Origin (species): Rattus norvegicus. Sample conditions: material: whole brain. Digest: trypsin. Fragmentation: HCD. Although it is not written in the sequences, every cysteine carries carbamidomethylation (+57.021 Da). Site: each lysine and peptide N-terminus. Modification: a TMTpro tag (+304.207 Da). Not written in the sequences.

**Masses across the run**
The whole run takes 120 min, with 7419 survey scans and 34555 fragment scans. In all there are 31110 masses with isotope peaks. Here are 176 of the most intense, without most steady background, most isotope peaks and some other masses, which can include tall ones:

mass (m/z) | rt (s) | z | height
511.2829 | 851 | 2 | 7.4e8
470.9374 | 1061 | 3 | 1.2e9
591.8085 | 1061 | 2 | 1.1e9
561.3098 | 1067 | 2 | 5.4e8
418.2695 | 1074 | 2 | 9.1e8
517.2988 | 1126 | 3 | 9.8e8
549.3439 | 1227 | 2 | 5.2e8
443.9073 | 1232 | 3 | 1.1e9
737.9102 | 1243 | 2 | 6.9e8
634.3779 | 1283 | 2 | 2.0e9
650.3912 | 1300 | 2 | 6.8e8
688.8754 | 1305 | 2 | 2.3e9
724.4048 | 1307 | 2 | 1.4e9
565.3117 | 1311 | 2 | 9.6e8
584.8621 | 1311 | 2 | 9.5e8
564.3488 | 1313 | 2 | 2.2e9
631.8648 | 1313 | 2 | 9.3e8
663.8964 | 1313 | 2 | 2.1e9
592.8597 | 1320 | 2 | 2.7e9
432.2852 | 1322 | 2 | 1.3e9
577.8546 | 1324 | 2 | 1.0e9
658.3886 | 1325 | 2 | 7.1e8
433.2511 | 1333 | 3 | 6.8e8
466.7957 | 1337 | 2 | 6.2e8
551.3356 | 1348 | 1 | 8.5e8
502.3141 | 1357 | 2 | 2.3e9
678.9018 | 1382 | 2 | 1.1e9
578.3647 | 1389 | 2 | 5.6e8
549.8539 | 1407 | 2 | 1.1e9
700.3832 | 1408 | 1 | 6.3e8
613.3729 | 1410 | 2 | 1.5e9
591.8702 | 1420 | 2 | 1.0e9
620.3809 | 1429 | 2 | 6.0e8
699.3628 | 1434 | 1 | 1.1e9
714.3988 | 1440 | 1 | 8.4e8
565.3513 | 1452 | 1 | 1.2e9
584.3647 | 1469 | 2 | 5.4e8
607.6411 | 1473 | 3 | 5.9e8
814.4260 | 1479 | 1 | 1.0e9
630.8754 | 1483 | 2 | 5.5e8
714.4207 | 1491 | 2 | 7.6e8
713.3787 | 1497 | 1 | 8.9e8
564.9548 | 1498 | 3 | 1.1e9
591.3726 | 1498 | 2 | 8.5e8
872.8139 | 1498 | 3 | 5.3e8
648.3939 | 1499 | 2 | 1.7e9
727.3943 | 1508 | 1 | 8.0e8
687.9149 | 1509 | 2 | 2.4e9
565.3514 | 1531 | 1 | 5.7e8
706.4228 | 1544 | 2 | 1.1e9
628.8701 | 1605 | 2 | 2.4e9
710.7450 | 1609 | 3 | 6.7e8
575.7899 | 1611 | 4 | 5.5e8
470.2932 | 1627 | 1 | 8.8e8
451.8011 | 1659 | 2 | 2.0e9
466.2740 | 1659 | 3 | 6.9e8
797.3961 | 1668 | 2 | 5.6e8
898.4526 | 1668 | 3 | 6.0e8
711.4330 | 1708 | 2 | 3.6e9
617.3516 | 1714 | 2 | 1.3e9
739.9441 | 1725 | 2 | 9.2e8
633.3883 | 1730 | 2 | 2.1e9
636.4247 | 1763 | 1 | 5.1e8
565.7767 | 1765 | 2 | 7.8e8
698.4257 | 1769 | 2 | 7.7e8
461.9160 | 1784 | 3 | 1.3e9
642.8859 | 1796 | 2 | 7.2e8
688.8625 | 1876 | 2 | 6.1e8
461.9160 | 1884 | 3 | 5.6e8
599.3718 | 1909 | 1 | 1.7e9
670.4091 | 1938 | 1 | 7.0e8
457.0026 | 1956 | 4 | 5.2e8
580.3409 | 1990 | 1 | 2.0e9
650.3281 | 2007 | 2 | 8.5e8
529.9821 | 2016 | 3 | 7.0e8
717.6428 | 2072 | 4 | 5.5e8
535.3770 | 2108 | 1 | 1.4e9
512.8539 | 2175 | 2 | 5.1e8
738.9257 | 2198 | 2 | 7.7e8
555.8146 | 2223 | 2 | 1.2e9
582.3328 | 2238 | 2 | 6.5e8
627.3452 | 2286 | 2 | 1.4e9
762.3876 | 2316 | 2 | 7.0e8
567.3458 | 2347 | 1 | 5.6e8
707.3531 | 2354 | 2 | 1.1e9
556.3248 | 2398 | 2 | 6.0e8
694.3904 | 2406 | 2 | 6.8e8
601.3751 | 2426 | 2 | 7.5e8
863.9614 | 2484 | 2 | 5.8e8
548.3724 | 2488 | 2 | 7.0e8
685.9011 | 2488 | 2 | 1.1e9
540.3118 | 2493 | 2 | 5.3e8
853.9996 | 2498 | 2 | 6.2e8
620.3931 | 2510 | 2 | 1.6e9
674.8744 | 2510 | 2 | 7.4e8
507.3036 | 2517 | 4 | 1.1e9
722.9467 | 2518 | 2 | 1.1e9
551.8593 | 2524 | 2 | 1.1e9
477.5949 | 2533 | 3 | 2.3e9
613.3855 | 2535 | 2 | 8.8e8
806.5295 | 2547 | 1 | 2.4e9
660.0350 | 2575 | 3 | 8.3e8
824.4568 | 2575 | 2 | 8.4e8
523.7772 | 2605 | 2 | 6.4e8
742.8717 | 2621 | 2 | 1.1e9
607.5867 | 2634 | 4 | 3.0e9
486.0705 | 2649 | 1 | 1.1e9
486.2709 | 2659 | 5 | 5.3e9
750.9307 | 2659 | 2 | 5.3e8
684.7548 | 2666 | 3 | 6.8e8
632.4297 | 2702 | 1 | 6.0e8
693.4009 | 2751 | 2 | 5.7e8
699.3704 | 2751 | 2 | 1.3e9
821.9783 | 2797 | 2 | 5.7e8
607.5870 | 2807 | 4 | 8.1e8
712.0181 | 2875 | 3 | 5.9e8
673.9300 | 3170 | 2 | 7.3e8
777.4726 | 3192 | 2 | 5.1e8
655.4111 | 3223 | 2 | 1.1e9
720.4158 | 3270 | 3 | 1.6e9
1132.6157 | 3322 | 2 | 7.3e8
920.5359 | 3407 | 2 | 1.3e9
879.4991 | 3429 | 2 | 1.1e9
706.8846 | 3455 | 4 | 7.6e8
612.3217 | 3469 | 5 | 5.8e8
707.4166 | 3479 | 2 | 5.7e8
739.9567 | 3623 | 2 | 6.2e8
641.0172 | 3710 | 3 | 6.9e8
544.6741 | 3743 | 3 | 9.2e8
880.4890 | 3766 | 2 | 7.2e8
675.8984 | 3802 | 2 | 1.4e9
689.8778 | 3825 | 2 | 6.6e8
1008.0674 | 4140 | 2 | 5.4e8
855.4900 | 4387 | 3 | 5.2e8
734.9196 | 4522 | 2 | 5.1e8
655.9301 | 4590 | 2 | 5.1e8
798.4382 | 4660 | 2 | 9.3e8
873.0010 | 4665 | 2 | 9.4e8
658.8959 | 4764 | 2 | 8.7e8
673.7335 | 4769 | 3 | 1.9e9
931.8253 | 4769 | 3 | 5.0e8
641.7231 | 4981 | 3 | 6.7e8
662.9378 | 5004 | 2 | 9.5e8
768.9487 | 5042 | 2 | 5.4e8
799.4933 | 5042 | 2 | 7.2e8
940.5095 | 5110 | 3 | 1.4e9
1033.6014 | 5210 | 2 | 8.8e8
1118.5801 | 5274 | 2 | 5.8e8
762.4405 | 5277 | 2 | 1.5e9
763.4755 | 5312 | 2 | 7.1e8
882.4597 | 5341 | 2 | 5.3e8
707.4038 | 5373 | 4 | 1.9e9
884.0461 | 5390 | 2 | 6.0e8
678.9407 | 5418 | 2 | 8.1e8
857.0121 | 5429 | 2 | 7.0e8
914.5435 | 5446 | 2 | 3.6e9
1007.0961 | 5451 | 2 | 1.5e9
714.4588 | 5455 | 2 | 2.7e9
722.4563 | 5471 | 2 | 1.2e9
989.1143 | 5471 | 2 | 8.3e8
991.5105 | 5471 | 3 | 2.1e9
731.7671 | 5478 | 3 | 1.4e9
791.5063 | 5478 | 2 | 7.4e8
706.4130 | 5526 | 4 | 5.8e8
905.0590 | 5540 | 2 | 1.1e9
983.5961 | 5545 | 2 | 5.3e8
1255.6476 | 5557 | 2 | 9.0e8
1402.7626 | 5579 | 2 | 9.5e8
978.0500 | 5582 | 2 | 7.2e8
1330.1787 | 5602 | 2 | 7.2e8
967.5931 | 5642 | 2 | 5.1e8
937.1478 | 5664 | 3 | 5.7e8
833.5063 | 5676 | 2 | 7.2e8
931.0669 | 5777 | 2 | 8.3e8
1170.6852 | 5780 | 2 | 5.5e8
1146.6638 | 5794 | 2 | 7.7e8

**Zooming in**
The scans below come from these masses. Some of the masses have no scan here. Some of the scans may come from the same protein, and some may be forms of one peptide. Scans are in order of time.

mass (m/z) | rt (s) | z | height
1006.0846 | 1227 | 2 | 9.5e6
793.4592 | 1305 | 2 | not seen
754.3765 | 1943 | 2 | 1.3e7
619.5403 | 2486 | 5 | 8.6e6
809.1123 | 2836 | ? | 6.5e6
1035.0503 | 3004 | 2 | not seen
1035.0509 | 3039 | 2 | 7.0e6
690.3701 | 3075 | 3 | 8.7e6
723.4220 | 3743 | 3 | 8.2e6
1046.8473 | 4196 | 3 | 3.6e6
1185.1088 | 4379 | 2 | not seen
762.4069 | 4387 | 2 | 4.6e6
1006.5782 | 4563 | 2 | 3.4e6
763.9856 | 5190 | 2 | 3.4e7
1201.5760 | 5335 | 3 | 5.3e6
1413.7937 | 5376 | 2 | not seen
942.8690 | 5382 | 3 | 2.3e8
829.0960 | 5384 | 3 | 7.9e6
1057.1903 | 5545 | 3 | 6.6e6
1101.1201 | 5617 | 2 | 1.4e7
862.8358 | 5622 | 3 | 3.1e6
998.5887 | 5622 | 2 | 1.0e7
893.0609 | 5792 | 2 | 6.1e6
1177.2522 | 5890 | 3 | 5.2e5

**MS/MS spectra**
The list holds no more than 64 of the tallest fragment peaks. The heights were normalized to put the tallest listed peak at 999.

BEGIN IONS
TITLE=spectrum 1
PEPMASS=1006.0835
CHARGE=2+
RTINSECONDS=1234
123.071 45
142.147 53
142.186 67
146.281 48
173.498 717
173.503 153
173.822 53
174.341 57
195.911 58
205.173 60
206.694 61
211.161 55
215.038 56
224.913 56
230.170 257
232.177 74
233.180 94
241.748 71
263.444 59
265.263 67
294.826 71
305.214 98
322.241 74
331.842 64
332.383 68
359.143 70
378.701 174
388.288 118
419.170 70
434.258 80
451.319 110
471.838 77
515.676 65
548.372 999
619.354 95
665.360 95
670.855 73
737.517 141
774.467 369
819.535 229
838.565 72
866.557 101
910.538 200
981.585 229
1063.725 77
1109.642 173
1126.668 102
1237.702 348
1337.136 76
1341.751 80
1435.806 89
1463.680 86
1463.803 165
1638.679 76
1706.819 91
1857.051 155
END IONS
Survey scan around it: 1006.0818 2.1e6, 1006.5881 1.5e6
Labelled peaks: 451.32 y1+ +K, 548.37 y2+ +P, 774.47 y4+ +PE, 737.52 b1+ +K, 866.56 b2+ +E, 981.59 b3+ +D, 1109.64 b4+ +Q, 1237.70 b5+ +Q, 619.35 b5++, 1463.80 b7+ +PE, 838.57 a2+, 1435.81 a7+, 305.21 cleaved tag
Putative peptide: KEDQQPEPK
Confidence: 99%

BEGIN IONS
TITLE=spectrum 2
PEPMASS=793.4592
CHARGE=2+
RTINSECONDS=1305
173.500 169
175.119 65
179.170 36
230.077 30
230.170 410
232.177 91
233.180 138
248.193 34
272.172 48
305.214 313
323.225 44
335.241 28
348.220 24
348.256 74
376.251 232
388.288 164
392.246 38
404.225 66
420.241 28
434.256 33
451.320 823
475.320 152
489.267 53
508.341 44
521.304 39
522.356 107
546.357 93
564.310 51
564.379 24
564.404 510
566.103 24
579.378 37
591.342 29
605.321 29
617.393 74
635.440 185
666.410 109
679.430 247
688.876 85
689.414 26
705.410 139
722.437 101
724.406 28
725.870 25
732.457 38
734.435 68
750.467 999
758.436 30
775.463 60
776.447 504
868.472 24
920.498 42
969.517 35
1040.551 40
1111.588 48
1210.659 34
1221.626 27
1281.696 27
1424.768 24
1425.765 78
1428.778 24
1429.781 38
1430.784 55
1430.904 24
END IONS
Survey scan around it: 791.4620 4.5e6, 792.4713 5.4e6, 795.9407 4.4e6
Labelled peaks: 451.32 y1+ +K, 522.36 y2+ +A, 579.38 y3+ +G, 666.41 y4+ +S, 868.47 y6+ +SD, 969.52 y7+ +T, 1040.55 y8+ +A, 1111.59 y9+ +A, 1210.66 y10+ +V, 376.25 b1+ +A, 475.32 b2+ +V, 546.36 b3+ +A, 617.39 b4+ +A, 920.50 b7+ +TSD, 348.26 a1+, 305.21 cleaved tag
Putative peptide: AVAATSDSGAK
Confidence: 90%

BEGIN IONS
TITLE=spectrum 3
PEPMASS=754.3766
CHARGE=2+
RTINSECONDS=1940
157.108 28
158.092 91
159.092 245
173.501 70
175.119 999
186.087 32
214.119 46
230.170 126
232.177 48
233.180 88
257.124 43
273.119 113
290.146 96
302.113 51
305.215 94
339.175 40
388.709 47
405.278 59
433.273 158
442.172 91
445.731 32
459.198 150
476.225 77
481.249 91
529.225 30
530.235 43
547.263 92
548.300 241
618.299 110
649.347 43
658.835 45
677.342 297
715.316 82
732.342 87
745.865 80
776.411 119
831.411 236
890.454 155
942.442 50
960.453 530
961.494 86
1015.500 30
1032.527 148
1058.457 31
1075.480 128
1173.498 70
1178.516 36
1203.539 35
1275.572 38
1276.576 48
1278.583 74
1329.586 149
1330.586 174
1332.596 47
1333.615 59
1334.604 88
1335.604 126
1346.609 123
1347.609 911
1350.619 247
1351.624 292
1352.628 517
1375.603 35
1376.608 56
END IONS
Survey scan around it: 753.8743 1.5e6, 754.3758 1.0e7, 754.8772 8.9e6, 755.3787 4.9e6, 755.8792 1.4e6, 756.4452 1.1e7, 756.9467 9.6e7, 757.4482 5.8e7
Labelled peaks: 175.12 y1+ +R, 290.15 y2+ +D, 476.23 y3+ +W, 547.26 y4+ +A, 618.30 y5+ +A, 732.34 y6+ +N, 831.41 y7+ +V, 960.45 y8+ +E, 1075.48 y9+ +D, 433.27 b1+ +Q, 548.30 b2+ +D, 677.34 b3+ +E, 776.41 b4+ +V, 890.45 b5+ +N, 961.49 b6+ +A, 1032.53 b7+ +A, 157.11 y1-H2O+, 158.09 y1-NH3+, 273.12 y2-NH3+, 459.20 y3-NH3+, 530.24 y4-NH3+, 715.32 y6-NH3+, 942.44 y8-H2O+, 1058.46 y9-NH3+, 1015.50 b7-NH3+, 405.28 a1+, 649.35 a3+, 745.87 prec-NH3++, 186.09 int. NA, 214.12 int. VN, 257.12 int. NAA, 302.11 int. WD, 159.09 W immonium, 305.22 cleaved tag
Putative peptide: QDEVNAAWDR
Confidence: 99%

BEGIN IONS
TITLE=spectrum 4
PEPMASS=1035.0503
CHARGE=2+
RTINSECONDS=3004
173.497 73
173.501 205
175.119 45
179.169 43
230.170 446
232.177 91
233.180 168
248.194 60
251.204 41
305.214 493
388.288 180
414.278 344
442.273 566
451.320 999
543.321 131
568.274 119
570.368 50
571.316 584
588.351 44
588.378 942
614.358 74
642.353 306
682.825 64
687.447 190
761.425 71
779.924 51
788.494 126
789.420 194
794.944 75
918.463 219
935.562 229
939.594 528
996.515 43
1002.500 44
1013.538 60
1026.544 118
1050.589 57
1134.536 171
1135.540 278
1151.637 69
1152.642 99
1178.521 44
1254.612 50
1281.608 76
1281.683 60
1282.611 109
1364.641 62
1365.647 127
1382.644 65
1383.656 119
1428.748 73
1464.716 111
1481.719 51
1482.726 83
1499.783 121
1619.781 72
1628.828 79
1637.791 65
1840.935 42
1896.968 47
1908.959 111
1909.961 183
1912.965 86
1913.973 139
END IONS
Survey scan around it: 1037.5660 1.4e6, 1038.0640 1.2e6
Labelled peaks: 451.32 y1+ +K, 588.38 y2+ +H, 687.45 y3+ +V, 788.49 y4+ +T, 935.56 y5+ +F, 1050.59 y6+ +D, 1151.64 y7+ +T, 442.27 b1+ +H, 571.32 b2+ +E, 642.35 b3+ +A, 789.42 b4+ +F, 918.46 b5+ +E, 1134.54 b7+ +TD, 1281.61 b8+ +F, 1382.64 b9+ +T, 1481.72 b10+ +V, 570.37 y2-H2O+, 1364.64 b9-H2O+, 682.83 b9-H2O++, 414.28 a1+, 543.32 a2+, 614.36 a3+, 761.43 a4+, 1026.54 prec-NH3++, 305.21 cleaved tag, 1282.61 b8+ iso1, 1482.73 b10+ iso1
Putative peptide: HEAFETDFTVHK
Confidence: 99%

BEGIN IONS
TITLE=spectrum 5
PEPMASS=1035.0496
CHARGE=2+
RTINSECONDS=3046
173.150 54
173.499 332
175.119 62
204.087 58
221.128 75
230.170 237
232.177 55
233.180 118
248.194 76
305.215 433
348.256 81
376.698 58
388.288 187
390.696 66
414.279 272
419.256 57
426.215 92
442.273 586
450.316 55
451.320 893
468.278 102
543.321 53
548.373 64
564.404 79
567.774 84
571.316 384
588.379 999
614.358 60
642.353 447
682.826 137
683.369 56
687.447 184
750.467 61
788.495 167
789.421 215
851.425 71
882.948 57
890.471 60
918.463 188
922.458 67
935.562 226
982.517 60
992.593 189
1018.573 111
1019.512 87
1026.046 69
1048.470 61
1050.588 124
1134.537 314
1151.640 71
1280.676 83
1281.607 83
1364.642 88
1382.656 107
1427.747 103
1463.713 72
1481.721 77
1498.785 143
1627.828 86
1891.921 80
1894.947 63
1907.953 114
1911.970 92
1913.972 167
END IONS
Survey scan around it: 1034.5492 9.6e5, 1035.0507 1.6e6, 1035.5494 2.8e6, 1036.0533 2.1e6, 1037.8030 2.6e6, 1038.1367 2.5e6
Same precursor as scan 4. Shared peaks include scan 4's b10+, y1+, y2+, y3+, y4+, y5+, y6+ and y7+.
Labelled peaks: 451.32 y1+ +K, 588.38 y2+ +H, 687.45 y3+ +V, 788.50 y4+ +T, 935.56 y5+ +F, 1050.59 y6+ +D, 1151.64 y7+ +T, 1280.68 y8+ +E, 1427.75 y9+ +F, 1498.79 y10+ +A, 1627.83 y11+ +E, 442.27 b1+ +H, 571.32 b2+ +E, 642.35 b3+ +A, 789.42 b4+ +F, 918.46 b5+ +E, 1019.51 b6+ +T, 1134.54 b7+ +D, 567.77 b7++, 1281.61 b8+ +F, 1382.66 b9+ +T, 1481.72 b10+ +V, 1364.64 b9-H2O+, 682.83 b9-H2O++, 1463.71 b10-H2O+, 414.28 a1+, 543.32 a2+, 614.36 a3+, 890.47 a5+, 1026.05 prec-H2O++, 305.22 cleaved tag
Putative peptide: HEAFETDFTVHK
Confidence: 99%

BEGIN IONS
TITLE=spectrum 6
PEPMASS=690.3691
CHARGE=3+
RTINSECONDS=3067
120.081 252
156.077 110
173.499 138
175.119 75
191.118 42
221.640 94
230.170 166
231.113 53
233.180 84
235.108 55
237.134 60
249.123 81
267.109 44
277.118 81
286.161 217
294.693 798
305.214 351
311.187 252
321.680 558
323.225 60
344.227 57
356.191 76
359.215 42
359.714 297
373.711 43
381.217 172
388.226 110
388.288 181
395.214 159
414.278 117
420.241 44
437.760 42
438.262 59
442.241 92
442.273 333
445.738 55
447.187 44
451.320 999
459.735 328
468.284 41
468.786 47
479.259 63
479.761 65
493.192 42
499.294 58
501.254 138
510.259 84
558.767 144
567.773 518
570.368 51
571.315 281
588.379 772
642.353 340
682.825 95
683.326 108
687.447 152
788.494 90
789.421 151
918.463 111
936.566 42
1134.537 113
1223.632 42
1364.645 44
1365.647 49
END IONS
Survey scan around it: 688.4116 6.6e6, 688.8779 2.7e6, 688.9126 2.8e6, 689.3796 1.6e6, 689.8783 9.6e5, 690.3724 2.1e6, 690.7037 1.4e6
Same neutral mass as scan 4, in a different charge state. Recurring here: scan 4's b3+, b4+, b5+, b7+, y1+, y2+, y3+ and y4+.
Labelled peaks: 451.32 y1+ +K, 588.38 y2+ +H, 294.69 y2++, 687.45 y3+ +V, 344.23 y3++, 788.49 y4+ +T, 468.28 y5++ +F, 442.27 b1+ +H, 221.64 b1++, 571.32 b2+ +E, 286.16 b2++, 642.35 b3+ +A, 321.68 b3++, 789.42 b4+ +F, 395.21 b4++, 918.46 b5+ +E, 459.74 b5++, 510.26 b6++ +T, 1134.54 b7+ +D, 567.77 b7++, 570.37 y2-H2O+, 501.25 b6-H2O++, 558.77 b7-H2O++, 1364.65 b9-H2O+, 682.83 b9-H2O++, 414.28 a1+, 231.11 int. FT-H2O, 237.13 int. VH, 249.12 int. FT, 277.12 int. FE, 493.19 int. FETD, 120.08 F immonium, 305.21 cleaved tag, 468.79 y5++ iso1, 683.33 b9-H2O++ iso1, 1365.65 b9-H2O+ iso1
Putative peptide: HEAFETDFTVHK
Confidence: 99%

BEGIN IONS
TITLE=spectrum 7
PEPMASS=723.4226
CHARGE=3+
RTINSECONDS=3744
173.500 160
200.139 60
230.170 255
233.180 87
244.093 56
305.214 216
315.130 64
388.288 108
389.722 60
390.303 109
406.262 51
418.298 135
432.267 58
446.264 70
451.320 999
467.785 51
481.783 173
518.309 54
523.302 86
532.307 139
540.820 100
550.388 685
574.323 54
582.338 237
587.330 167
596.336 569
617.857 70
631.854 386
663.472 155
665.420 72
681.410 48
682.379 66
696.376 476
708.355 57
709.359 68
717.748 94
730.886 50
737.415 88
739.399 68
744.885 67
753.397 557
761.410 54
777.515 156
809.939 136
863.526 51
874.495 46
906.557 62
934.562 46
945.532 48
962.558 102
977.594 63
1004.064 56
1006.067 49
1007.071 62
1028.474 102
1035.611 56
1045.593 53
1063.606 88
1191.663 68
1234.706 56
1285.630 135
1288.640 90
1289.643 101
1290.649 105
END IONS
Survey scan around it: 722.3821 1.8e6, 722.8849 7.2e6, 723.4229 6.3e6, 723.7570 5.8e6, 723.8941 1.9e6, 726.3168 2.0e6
Labelled peaks: 451.32 y1+ +K, 550.39 y2+ +V, 663.47 y3+ +L, 777.52 y4+ +N, 906.56 y5+ +E, 977.59 y6+ +A, 389.72 b4++, 446.26 b5++ +I, 962.56 b6+ +A, 481.78 b6++, 1063.61 b7+ +T, 532.31 b7++, 1191.66 b8+ +Q, 596.34 b8++, 631.85 b9++ +A, 696.38 b10++ +E, 753.40 b11++ +N, 809.94 b12++ +L, 761.41 b4-NH3+, 874.50 b5-NH3+, 945.53 b6-NH3+, 1045.59 b7-H2O+, 523.30 b7-H2O++, 587.33 b8-H2O++, 744.89 b11-NH3++, 934.56 a6+, 1035.61 a7+, 717.75 prec-NH3+++, 244.09 int. EN, 315.13 int. AEN, 305.21 cleaved tag
Putative peptide: RTESIATQAENLVK
Confidence: 99%

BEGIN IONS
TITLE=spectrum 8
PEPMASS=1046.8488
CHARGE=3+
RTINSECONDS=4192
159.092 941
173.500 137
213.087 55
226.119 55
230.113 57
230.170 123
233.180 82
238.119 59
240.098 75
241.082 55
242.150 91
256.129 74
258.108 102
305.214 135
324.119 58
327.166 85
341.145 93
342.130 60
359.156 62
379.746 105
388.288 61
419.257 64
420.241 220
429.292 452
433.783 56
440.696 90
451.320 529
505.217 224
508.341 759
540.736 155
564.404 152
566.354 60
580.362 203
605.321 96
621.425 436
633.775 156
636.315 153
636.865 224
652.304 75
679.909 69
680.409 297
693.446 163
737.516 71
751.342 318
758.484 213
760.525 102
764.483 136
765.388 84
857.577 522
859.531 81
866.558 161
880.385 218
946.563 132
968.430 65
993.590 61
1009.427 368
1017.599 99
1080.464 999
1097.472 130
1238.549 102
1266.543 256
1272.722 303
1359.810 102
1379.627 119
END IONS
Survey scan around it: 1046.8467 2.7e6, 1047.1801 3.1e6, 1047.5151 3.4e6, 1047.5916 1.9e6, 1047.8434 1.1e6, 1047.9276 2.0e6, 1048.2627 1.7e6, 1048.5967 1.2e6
Labelled peaks: 451.32 y1+ +K, 508.34 y2+ +G, 621.43 y3+ +L, 758.48 y4+ +H, 379.75 y4++, 859.53 y5+ +T, 946.56 y6+ +S, 1017.60 y7+ +A, 1272.72 y10+ +PSA, 636.87 y10++, 420.24 b1+ +D, 636.32 b3+ +SE, 751.34 b4+ +D, 880.39 b5+ +E, 1009.43 b6+ +E, 1080.46 b7+ +A, 1266.54 b8+ +W, 1379.63 b9+ +I, 1238.55 a8+, 230.11 int. SAA, 238.12 int. PSA-H2O, 240.10 int. QE-H2O, 242.15 int. IQ, 256.13 int. PSA, 258.11 int. QE, 327.17 int. PSAA, 341.15 int. QET-H2O, 359.16 int. QET, 159.09 W immonium, 305.21 cleaved tag
Putative peptide: DSEDEEAWIQETEPSAASTHLGK
Confidence: 99%

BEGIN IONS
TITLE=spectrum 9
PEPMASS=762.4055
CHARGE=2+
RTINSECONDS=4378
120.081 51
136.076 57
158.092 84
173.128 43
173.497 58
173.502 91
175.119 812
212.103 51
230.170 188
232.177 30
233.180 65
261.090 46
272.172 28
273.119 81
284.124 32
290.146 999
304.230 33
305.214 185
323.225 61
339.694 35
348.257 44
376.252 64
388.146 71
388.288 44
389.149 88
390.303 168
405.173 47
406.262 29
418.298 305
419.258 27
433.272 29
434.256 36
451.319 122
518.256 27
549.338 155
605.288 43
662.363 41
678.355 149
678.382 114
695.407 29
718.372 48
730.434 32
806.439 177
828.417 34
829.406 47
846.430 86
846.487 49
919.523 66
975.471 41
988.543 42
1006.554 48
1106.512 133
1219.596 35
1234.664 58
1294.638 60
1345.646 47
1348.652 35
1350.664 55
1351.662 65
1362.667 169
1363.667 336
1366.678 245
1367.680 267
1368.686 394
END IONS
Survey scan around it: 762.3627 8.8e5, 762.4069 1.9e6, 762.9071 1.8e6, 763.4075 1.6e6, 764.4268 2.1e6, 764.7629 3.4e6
Labelled peaks: 175.12 y1+ +R, 290.15 y2+ +D, 405.17 y3+ +D, 518.26 y4+ +L, 605.29 y5+ +S, 718.37 y6+ +L, 846.43 y7+ +Q, 975.47 y8+ +E, 1106.51 y9+ +M, 418.30 b1+ +L, 549.34 b2+ +M, 678.38 b3+ +E, 806.44 b4+ +Q, 919.52 b5+ +L, 1006.55 b6+ +S, 1234.66 b8+ +LD, 158.09 y1-NH3+, 273.12 y2-NH3+, 388.15 y3-NH3+, 828.42 y7-H2O+, 829.41 y7-NH3+, 988.54 b6-H2O+, 390.30 a1+, 261.09 int. ME, 389.15 int. MEQ, 305.21 cleaved tag
Putative peptide: LMEQLSLDDR
Confidence: 99%

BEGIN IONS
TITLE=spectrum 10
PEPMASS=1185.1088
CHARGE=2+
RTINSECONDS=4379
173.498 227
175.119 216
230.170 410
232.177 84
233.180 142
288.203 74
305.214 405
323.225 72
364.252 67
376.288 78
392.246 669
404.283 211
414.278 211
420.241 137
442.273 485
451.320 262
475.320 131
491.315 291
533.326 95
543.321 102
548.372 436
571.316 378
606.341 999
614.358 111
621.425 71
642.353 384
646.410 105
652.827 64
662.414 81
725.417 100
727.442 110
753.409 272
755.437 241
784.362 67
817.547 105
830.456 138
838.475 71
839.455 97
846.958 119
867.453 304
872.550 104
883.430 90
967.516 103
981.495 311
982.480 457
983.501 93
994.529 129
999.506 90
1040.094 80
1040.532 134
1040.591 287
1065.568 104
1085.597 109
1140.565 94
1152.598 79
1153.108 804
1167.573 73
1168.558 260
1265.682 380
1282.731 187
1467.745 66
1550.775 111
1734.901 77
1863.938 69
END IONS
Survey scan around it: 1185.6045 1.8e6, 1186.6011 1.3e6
Labelled peaks: 175.12 y1+ +R, 288.20 y2+ +L, 994.53 y9+, 1065.57 y10+ +A, 1152.60 y11+ +S, 1265.68 y12+ +L, 1467.75 y14+ +SD, 442.27 b1+ +H, 571.32 b2+ +E, 642.35 b3+ +A, 755.44 b4+ +L, 652.83 b9++, 1550.78 y15-CH4SO+, 1734.90 y17-CH4SO+, 1863.94 y18-CH4SO+, 838.48 b5-CH4SO+, 1040.53 b7-CH4SO+, 414.28 a1+, 543.32 a2+, 614.36 a3+, 727.44 a4+, 1153.11 prec-CH4SO++, 305.21 cleaved tag
Putative peptide: HEALM[Oxidation]SDLSAYGSSIQALR
Confidence: 99%

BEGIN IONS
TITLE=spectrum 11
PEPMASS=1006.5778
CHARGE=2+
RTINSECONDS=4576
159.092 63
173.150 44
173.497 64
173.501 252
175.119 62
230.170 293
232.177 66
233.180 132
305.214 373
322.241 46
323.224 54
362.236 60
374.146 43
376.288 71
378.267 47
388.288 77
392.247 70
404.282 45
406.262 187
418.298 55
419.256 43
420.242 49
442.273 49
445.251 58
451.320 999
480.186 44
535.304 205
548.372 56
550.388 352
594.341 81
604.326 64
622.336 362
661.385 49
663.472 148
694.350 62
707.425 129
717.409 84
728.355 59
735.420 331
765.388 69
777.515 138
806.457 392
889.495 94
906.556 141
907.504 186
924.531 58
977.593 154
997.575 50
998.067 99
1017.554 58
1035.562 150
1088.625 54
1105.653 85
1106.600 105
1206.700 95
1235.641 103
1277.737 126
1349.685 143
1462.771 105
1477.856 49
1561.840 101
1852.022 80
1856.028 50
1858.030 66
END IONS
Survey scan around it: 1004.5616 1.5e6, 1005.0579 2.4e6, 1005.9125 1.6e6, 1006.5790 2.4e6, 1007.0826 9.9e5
Compared with scan 7, this peptide measures about 156.10 Da lighter. The peaks in common include that scan's y1+, y2+, y3+, y4+, y5+ and y6+. Shifted by that mass: that scan's b6+ to 806.46 (b5+ here), b7+ to 907.50 (b6+ here), b8+ to 1035.56 (b7+ here).
Labelled peaks: 451.32 y1+ +K, 550.39 y2+ +V, 663.47 y3+ +L, 777.52 y4+ +N, 906.56 y5+ +E, 977.59 y6+ +A, 1105.65 y7+ +Q, 1206.70 y8+ +T, 1277.74 y9+ +A, 1477.86 y11+ +SI, 406.26 b1+ +T, 535.30 b2+ +E, 622.34 b3+ +S, 735.42 b4+ +I, 806.46 b5+ +A, 907.50 b6+ +T, 1035.56 b7+ +Q, 1106.60 b8+ +A, 1235.64 b9+ +E, 1349.69 b10+ +N, 1462.77 b11+ +L, 1561.84 b12+ +V, 1088.63 y7-NH3+, 604.33 b3-H2O+, 717.41 b4-H2O+, 889.50 b6-H2O+, 1017.55 b7-H2O+, 378.27 a1+, 594.34 a3+, 707.43 a4+, 997.58 prec-H2O++, 998.07 prec-NH3++, 305.21 cleaved tag
Putative peptide: TESIATQAENLVK
Confidence: 99%

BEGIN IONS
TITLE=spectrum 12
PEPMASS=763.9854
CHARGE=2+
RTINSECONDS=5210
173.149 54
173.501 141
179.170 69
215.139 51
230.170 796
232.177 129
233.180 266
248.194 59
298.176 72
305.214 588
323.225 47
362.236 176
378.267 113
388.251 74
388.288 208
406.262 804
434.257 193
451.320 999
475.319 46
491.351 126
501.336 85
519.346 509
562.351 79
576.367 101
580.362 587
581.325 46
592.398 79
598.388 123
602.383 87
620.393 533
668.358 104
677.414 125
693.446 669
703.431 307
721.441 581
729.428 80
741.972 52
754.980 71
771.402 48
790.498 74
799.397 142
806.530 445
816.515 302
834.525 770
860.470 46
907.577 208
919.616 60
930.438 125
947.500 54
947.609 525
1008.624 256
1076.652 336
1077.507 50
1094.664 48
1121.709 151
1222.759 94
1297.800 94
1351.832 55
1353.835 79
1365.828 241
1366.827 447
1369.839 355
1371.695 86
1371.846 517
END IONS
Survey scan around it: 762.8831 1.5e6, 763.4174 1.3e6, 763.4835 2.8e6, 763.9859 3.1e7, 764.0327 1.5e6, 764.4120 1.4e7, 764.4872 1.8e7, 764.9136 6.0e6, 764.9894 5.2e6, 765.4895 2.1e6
Labelled peaks: 451.32 y1+ +K, 580.36 y2+ +E, 693.45 y3+ +L, 806.53 y4+ +L, 907.58 y5+ +T, 1008.62 y6+ +T, 1121.71 y7+ +L, 406.26 b1+ +T, 519.35 b2+ +L, 620.39 b3+ +T, 721.44 b4+ +T, 834.53 b5+ +L, 947.61 b6+ +L, 1076.65 b7+ +E, 562.35 y2-H2O+, 501.34 b2-H2O+, 602.38 b3-H2O+, 703.43 b4-H2O+, 816.52 b5-H2O+, 378.27 a1+, 491.35 a2+, 592.40 a3+, 919.62 a6+, 754.98 prec-H2O++, 215.14 int. LT, 305.21 cleaved tag
Putative peptide: TLTTLLEK
Confidence: 99%
Looks chimeric with: EFSMMFK (2+), giving 581.33 b2+, 598.39 y2+, 668.36 b3+, 729.43 y3+, 799.40 b4+, 860.47 y4+, 930.44 b5+, 947.50 y5+, 1077.51 b6+

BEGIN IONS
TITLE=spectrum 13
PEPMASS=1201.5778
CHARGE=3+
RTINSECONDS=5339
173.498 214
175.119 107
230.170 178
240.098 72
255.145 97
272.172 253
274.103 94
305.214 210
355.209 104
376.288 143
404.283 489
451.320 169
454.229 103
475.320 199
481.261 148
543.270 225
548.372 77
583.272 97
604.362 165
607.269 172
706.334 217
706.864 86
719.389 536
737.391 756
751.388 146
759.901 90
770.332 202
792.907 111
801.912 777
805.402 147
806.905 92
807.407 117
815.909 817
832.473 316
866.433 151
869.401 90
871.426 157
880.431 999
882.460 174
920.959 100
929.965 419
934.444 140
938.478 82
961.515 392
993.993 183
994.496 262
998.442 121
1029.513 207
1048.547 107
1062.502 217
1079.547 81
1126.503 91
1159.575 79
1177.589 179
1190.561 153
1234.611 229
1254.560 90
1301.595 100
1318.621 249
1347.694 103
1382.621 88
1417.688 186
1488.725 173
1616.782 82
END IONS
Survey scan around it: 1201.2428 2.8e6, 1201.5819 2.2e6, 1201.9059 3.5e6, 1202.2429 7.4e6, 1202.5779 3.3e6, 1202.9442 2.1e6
Labelled peaks: 175.12 y1+ +R, 272.17 y2+ +P, 607.27 y5+ +GMM[Oxidation], 770.33 y6+ +Y, 869.40 y7+ +V, 998.44 y8+ +E, 1126.50 y9+ +Q, 1254.56 y10+ +Q, 1382.62 y11+ +Q, 404.28 b1+ +V, 475.32 b2+ +A, 604.36 b3+ +E, 719.39 b4+ +D, 832.47 b5+ +L, 961.52 b6+ +E, 1048.55 b7+ +S, 1177.59 b8+ +E, 1234.61 b9+ +G, 1347.69 b10+ +L, 255.15 y2-NH3+, 355.21 y3-CH4SO+, 543.27 y5-CH4SO+, 706.33 y6-CH4SO+, 805.40 y7-CH4SO+, 934.44 y8-CH4SO+, 1062.50 y9-CH4SO+, 1190.56 y10-CH4SO+, 1318.62 y11-CH4SO+, 1417.69 y12-CH4SO+, 1488.73 y13-CH4SO+, 1616.78 y14-CH4SO+, 1159.58 b8-H2O+, 376.29 a1+, 274.10 int. SEG, 305.21 cleaved tag
Putative peptide: VAEDLESEGLM[Oxidation]AEEVQAVQQQEVYGMM[Oxidation]PR
Confidence: 50%
Lower-ranked matches: VAEDLESEGLM[Oxidation]AEEVQAVQQQEVYGM[Oxidation]MPR (40%)

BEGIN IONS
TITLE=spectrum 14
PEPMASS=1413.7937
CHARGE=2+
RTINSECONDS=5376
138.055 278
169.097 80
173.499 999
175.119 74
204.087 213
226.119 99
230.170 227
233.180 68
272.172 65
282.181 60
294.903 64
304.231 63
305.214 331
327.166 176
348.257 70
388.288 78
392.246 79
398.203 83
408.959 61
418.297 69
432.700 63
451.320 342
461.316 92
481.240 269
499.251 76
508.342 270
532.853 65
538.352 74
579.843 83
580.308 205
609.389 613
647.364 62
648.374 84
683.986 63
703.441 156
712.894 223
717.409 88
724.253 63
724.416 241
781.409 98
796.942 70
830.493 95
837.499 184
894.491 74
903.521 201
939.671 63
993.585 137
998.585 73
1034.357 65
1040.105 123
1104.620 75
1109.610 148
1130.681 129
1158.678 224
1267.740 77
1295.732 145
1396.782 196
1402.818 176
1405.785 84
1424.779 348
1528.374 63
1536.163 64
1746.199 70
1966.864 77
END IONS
Labelled peaks: 451.32 y1+ +K, 508.34 y2+ +G, 609.39 y3+ +T, 724.42 y4+ +D, 837.50 y5+ +L, 993.59 y7+ +GV, 1402.82 y11+, 461.32 b1+ +R, 703.44 b3+ +LE, 903.52 b5+ +AE, 1158.68 b8+ +LAA, 1295.73 b9+ +H, 1424.78 b10+ +E, 712.89 b10++, 796.94 b12++ +PA, 1109.61 b18++, 1104.62 y8-NH3+, 998.59 b6-H2O+, 1130.68 a8+, 1267.74 a9+, 1396.78 a10+, 282.18 int. PAI, 305.21 cleaved tag
Putative peptide: RLEAELAAHEPAIQGVLDTGK
Confidence: 90%

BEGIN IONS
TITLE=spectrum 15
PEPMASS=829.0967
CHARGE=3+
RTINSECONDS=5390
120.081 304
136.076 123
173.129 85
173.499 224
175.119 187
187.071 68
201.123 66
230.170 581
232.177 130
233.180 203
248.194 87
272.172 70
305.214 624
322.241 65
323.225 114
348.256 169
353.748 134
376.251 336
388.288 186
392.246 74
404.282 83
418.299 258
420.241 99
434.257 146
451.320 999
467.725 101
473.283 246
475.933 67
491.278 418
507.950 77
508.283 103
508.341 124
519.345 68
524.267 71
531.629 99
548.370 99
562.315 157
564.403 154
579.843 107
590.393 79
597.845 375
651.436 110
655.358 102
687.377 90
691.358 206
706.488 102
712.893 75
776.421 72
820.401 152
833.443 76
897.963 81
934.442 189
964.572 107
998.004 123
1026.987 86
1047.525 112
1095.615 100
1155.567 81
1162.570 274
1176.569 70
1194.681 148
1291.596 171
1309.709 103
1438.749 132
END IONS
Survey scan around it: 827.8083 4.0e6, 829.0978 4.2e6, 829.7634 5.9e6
Labelled peaks: 451.32 y1+ +K, 706.49 y3+ +VR, 353.75 y3++, 964.57 y5+ +EE, 1095.62 y6+ +M, 1194.68 y7+ +V, 597.85 y7++, 1309.71 y8+ +D, 655.36 y8++, 1438.75 y9+ +E, 776.42 y10++ +L, 833.44 y11++ +N, 897.96 y12++ +E, 998.00 y14++ +AE, 376.25 b1+ +A, 491.28 b2+ +D, 562.32 b3+ +A, 691.36 b4+ +E, 820.40 b5+ +E, 934.44 b6+ +N, 1047.53 b7+ +L, 1176.57 b8+ +E, 1291.60 b9+ +D, 590.39 y2-NH3+, 348.26 a1+, 187.07 int. DA, 305.21 cleaved tag
Putative peptide: ADAEENLEDVMEEVRK
Confidence: 99%

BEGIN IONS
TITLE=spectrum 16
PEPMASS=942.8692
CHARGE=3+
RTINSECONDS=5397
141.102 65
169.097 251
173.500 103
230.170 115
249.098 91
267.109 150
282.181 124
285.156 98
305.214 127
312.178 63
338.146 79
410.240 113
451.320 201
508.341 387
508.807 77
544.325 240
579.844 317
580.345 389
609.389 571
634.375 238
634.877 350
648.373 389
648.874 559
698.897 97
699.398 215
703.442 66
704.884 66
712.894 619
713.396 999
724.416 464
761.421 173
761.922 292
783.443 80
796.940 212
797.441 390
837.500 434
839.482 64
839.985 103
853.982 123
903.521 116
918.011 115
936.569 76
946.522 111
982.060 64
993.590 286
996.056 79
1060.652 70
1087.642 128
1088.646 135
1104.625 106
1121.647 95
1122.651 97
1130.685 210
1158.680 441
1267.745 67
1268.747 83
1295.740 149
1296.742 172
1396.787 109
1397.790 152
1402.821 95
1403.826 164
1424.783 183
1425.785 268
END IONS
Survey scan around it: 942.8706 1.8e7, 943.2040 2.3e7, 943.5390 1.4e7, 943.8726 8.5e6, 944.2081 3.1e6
Same neutral mass as scan 14, at another charge and at about the same time. Recurring here: that scan's b12++, y1+, y2+, y3+, y4+, y5+, y7+ and y11+.
Labelled peaks: 451.32 y1+ +K, 508.34 y2+ +G, 609.39 y3+ +T, 724.42 y4+ +D, 837.50 y5+ +L, 936.57 y6+ +V, 993.59 y7+ +G, 1121.65 y8+ +Q, 1402.82 y11+ +PAI, 703.44 b3+ +RLE, 903.52 b5+ +AE, 508.81 b6++ +L, 1087.64 b7+ +A, 544.33 b7++, 1158.68 b8+ +A, 579.84 b8++, 1295.74 b9+ +H, 648.37 b9++, 1424.78 b10+ +E, 712.89 b10++, 761.42 b11++ +P, 796.94 b12++ +A, 1104.63 y8-NH3+, 1130.69 a8+, 1267.75 a9+, 1396.79 a10+, 141.10 int. PA-CO, 169.10 int. PA, 249.10 int. HE-H2O, 267.11 int. HE, 282.18 int. PAI, 285.16 int. QGV, 338.15 int. AHE, 410.24 int. PAIQ, 305.21 cleaved tag, 580.35 b8++ iso1, 648.87 b9++ iso1, 713.40 b10++ iso1, 761.92 b11++ iso1, 797.44 b12++ iso1, 1088.65 b7+ iso1, 1122.65 y8+ iso1, 1268.75 a9+ iso1, 1296.74 b9+ iso1, 1397.79 a10+ iso1, 1425.79 b10+ iso1
Putative peptide: RLEAELAAHEPAIQGVLDTGK
Confidence: 99%

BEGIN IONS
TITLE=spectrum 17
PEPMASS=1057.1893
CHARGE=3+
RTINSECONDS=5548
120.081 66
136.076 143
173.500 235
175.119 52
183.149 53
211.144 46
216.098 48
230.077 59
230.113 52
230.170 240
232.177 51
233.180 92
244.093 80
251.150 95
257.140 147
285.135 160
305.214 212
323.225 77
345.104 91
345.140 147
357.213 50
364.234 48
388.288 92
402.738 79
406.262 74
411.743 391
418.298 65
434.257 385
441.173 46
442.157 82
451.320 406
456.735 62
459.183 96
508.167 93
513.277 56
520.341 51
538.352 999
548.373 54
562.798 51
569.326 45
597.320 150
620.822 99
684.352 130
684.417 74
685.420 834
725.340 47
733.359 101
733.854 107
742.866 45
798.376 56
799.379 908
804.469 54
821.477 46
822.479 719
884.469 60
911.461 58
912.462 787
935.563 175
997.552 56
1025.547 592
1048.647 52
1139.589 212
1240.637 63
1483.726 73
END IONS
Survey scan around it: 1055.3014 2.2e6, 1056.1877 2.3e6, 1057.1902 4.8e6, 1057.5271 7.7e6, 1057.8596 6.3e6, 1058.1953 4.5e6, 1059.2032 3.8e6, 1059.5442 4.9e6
Labelled peaks: 451.32 y1+ +K, 538.35 y2+ +S, 685.42 y3+ +F, 822.48 y4+ +H, 411.74 y4++, 935.56 y5+ +I, 1048.65 y6+ +L, 434.26 b1+ +E, 597.32 b2+ +Y, 684.35 b3+ +S, 799.38 b4+ +D, 912.46 b5+ +L, 1025.55 b6+ +L, 1139.59 b7+ +N, 1240.64 b8+ +T, 1483.73 b10+ +QD, 520.34 y2-H2O+, 804.47 y4-H2O+, 402.74 y4-H2O++, 406.26 a1+, 569.33 a2+, 884.47 a5+, 997.55 a6+, 216.10 int. NT, 230.08 int. ND, 230.11 int. TQ, 244.09 int. QD, 251.15 int. IH, 257.14 int. HF-CO, 285.14 int. HF, 345.10 int. NDD, 345.14 int. TQD, 364.23 int. LIH, 459.18 int. NTQD, 508.17 int. YNDD, 120.08 F immonium, 136.08 Y immonium, 305.21 cleaved tag
Putative peptide: EYSDLLNTQDMYNDDLIHFSK
Confidence: 99%

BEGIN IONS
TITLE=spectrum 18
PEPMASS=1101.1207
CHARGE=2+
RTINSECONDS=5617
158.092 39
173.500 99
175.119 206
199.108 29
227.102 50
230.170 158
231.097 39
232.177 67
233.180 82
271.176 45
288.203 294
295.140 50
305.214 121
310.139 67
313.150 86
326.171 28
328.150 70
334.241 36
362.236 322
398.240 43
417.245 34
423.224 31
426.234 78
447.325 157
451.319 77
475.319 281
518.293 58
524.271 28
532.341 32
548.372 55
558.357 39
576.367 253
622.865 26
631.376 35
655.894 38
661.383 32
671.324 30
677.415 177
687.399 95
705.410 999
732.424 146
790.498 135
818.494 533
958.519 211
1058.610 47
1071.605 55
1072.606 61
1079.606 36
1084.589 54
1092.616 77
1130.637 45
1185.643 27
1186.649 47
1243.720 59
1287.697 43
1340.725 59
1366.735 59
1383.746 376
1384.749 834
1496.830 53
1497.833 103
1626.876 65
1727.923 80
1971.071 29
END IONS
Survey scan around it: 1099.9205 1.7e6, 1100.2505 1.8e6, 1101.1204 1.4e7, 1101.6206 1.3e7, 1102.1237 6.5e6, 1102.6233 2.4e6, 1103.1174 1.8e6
Labelled peaks: 175.12 y1+ +R, 288.20 y2+ +I, 417.25 y3+ +E, 518.29 y4+ +T, 631.38 y5+ +I, 732.42 y6+ +T, 958.52 y8+ +PE, 1071.61 y9+ +L, 1185.64 y10+ +N, 1383.75 y12+ +PT, 1496.83 y13+ +I, 362.24 b1+ +G, 475.32 b2+ +L, 576.37 b3+ +T, 705.41 b4+ +E, 818.49 b5+ +I, 1130.64 b8+ +PTN, 1243.72 b9+ +L, 158.09 y1-NH3+, 271.18 y2-NH3+, 558.36 b3-H2O+, 687.40 b4-H2O+, 334.24 a1+, 447.33 a2+, 548.37 a3+, 677.42 a4+, 790.50 a5+, 1092.62 prec-NH3++, 199.11 int. PT, 227.10 int. PE, 231.10 int. TE, 295.14 int. PTN-H2O, 310.14 int. PET-H2O, 313.15 int. PTN, 328.15 int. PET, 426.23 int. IPTN, 671.32 int. PETITE, 305.21 cleaved tag, 1072.61 y9+ iso1
Putative peptide: GLTEIPTNLPETITEIR
Confidence: 99%

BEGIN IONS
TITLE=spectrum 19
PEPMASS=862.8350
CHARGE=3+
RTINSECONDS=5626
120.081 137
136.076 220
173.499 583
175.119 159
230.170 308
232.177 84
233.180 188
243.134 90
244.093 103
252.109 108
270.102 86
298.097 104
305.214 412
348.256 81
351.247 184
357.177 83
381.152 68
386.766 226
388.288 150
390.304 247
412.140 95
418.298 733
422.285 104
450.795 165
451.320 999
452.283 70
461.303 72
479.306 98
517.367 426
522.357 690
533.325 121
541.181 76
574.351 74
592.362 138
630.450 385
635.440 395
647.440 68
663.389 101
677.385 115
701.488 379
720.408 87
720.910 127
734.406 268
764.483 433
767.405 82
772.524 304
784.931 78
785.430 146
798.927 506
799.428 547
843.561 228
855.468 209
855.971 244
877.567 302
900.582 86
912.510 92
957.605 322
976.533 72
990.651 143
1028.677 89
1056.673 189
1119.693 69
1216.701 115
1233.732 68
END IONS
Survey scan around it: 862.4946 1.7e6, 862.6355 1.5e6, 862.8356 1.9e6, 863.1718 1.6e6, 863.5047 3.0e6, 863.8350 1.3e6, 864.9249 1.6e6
Labelled peaks: 451.32 y1+ +K, 522.36 y2+ +A, 635.44 y3+ +L, 764.48 y4+ +E, 877.57 y5+ +L, 990.65 y6+ +L, 1119.69 y7+ +E, 1233.73 y8+ +N, 418.30 b1+ +I, 517.37 b2+ +V, 630.45 b3+ +L, 701.49 b4+ +A, 772.52 b5+ +A, 843.56 b6+ +A, 900.58 b7+ +G, 957.61 b8+ +G, 1056.67 b9+ +V, 1216.70 b10+ +C, 677.39 b11++ +H, 734.41 b12++ +N, 798.93 b13++ +E, 855.47 b14++ +L, 976.53 b16++ +LE, 390.30 a1+, 1028.68 a9+, 243.13 int. EL, 244.09 int. NE, 252.11 int. HN, 270.10 int. CH-CO, 298.10 int. CH, 357.18 int. NEL, 381.15 int. HNE, 412.14 int. CHN, 541.18 int. CHNE, 305.21 cleaved tag, 799.43 b13++ iso1, 855.97 b14++ iso1
Putative peptide: IVLAAAGGVCHNELLELAK
Confidence: 99%

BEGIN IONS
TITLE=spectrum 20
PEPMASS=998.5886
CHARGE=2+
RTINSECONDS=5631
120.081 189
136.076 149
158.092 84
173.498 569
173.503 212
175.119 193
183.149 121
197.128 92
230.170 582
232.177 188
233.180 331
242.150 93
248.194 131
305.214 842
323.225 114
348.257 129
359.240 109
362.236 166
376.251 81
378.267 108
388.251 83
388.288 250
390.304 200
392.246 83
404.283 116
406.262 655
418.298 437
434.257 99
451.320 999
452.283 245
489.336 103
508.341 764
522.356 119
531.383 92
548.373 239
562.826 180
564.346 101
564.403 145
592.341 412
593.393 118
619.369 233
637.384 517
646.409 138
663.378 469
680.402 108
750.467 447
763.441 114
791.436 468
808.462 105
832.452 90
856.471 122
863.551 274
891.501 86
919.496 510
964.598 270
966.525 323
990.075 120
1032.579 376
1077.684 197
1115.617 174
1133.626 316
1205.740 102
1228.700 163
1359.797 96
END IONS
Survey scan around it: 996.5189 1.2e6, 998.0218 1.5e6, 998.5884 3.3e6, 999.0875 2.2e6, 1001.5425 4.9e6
Labelled peaks: 451.32 y1+ +K, 508.34 y2+ +G, 637.38 y3+ +E, 750.47 y4+ +L, 863.55 y5+ +L, 964.60 y6+ +T, 1077.68 y7+ +L, 1205.74 y8+ +Q, 406.26 b1+ +T, 592.34 b2+ +W, 663.38 b3+ +A, 791.44 b4+ +Q, 919.50 b5+ +Q, 1032.58 b6+ +L, 1133.63 b7+ +T, 1359.80 b9+ +LL, 619.37 y3-H2O+, 1115.62 b7-H2O+, 1228.70 b8-H2O+, 378.27 a1+, 564.35 a2+, 763.44 a4+, 891.50 a5+, 990.08 prec-NH3++, 242.15 int. QL, 305.21 cleaved tag
Putative peptide: TWAQQLTLLEGK
Confidence: 99%

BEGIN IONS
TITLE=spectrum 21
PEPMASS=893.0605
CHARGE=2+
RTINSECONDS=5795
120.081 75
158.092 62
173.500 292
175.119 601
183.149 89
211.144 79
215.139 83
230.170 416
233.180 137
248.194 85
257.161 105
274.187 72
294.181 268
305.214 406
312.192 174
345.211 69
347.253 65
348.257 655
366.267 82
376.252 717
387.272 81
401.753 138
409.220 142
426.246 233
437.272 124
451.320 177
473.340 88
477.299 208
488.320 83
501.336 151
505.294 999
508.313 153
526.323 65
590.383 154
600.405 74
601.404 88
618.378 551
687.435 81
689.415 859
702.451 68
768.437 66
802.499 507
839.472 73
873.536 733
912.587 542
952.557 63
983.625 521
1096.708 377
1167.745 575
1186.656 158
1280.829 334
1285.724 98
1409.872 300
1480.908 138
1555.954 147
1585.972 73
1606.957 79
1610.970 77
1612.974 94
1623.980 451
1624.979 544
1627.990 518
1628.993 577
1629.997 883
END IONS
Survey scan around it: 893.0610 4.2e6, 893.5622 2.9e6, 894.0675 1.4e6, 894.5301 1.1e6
Labelled peaks: 175.12 y1+ +R, 274.19 y2+ +V, 387.27 y3+ +L, 488.32 y4+ +T, 601.40 y5+ +I, 702.45 y6+ +T, 912.59 y8+ +PL, 983.63 y9+ +A, 1096.71 y10+ +I, 1167.75 y11+ +A, 1280.83 y12+ +I, 1409.87 y13+ +E, 376.25 b1+ +A, 505.29 b2+ +E, 618.38 b3+ +I, 689.42 b4+ +A, 802.50 b5+ +I, 873.54 b6+ +A, 158.09 y1-NH3+, 257.16 y2-NH3+, 348.26 a1+, 477.30 a2+, 590.38 a3+, 183.15 int. PL-CO, 211.14 int. PL, 215.14 int. LT, 294.18 int. PLT-H2O, 312.19 int. PLT, 526.32 int. PLTIT, 305.21 cleaved tag
Putative peptide: AEIAIAPLTITLVR
Confidence: 99%

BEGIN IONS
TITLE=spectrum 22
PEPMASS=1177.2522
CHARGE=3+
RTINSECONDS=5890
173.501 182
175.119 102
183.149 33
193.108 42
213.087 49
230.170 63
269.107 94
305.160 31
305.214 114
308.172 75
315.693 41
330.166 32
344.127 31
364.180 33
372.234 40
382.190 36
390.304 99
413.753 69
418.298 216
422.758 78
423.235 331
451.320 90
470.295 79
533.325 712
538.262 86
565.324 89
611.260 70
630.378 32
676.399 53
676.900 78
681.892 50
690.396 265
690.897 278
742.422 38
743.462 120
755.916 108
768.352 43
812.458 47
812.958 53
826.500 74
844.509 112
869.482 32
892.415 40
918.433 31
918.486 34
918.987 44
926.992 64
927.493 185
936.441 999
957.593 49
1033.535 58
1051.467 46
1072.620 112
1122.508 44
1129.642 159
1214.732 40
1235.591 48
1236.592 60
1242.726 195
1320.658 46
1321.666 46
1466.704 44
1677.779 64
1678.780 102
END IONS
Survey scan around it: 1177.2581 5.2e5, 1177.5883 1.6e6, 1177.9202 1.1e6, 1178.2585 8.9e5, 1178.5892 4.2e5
Labelled peaks: 175.12 y1+ +R, 423.24 y3+ +TF, 538.26 y4+ +D, 768.35 y6+ +TE, 936.44 y8+ +PA, 1051.47 y9+ +D, 1122.51 y10+ +A, 1235.59 y11+ +L, 1677.78 y15+, 418.30 b1+ +I, 533.33 b2+ +D, 630.38 b3+ +P, 743.46 b4+ +L, 844.51 b5+ +T, 957.59 b6+ +L, 1072.62 b7+ +D, 1129.64 b8+ +G, 1242.73 b9+ +L, 690.40 b10++ +H, 755.92 b11++ +M, 812.46 b12++ +L, 869.48 b13++ +N, 926.99 b14++ +D, 305.16 y2-NH3+, 918.43 y8-H2O+, 826.50 b5-H2O+, 918.49 b14-NH3++, 390.30 a1+, 1214.73 a9+, 213.09 int. DP, 269.11 int. HM, 308.17 int. GLH, 330.17 int. TLD, 344.13 int. PDM, 382.19 int. LHM, 305.21 cleaved tag, 690.90 b10++ iso1, 812.96 b12++ iso1, 918.99 b14-NH3++ iso1, 1236.59 y11+ iso1, 1678.78 y15+ iso1
Putative peptide: IDPLTLDGLHMLNDPDMVLADPATEDTFR
Confidence: 99%

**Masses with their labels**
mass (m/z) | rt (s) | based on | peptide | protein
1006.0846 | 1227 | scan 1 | KEDQQPEPK | Smap1
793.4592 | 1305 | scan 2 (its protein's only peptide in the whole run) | AVAATSDSGAK | Cgnl1 (rests on one peptide)
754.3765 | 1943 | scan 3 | QDEVNAAWDR | Spta1
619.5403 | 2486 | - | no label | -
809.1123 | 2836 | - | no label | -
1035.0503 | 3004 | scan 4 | HEAFETDFTVHK | Sptan1
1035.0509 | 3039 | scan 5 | HEAFETDFTVHK | Sptan1
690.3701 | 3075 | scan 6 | HEAFETDFTVHK | Sptan1
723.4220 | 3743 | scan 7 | RTESIATQAENLVK | Syne1
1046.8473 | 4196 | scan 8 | DSEDEEAWIQETEPSAASTHLGK | Spta1
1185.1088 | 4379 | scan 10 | HEALM[Oxidation]SDLSAYGSSIQALR | Sptan1
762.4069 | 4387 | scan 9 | LMEQLSLDDR | Syne1
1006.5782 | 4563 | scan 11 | TESIATQAENLVK | Syne1
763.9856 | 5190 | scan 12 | TLTTLLEK | Exoc8
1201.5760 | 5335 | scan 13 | VAEDLESEGLM[Oxidation]AEEVQAVQQQEVYGMM[Oxidation]PR (site uncertain) | Sptan1
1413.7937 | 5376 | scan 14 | RLEAELAAHEPAIQGVLDTGK | Sptan1
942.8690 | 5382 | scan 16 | RLEAELAAHEPAIQGVLDTGK | Sptan1
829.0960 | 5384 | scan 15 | ADAEENLEDVMEEVRK | Lmbrd2
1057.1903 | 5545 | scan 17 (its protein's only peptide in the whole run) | EYSDLLNTQDMYNDDLIHFSK | Apba1 (rests on one peptide)
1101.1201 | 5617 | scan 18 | GLTEIPTNLPETITEIR | Slit2
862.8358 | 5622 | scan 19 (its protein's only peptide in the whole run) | IVLAAAGGVCHNELLELAK | Pmpcb (rests on one peptide)
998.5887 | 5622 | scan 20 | TWAQQLTLLEGK | Syne1
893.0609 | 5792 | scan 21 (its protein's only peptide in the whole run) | AEIAIAPLTITLVR | Gria4 (rests on one peptide)
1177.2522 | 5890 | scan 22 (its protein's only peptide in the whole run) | IDPLTLDGLHMLNDPDMVLADPATEDTFR | Crtc1 (rests on one peptide)

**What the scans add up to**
- Scans 3 and 8: 2 peptides of Spectrin alpha chain, erythrocytic 1 (Spta1, D4A678). These scans cover residues 237-246 and 799-821 of its 2415 residues.
- Scans 4, 5, 6, 10, 13, 14 and 16: 4 peptides of Spectrin alpha chain, non-erythrocytic 1 (Sptan1, P16086). These scans cover residues 932-950, 1153-1181, 1808-1828 and 1912-1923 of its 2472 residues.
- Scans 7, 9, 11 and 20: 4 peptides of Spectrin repeat containing nuclear envelope protein 1 (Syne1, A0ABK0LEP2). These scans cover residues 1376-1389, 2966-2977 and 4290-4299 of its 8820 residues.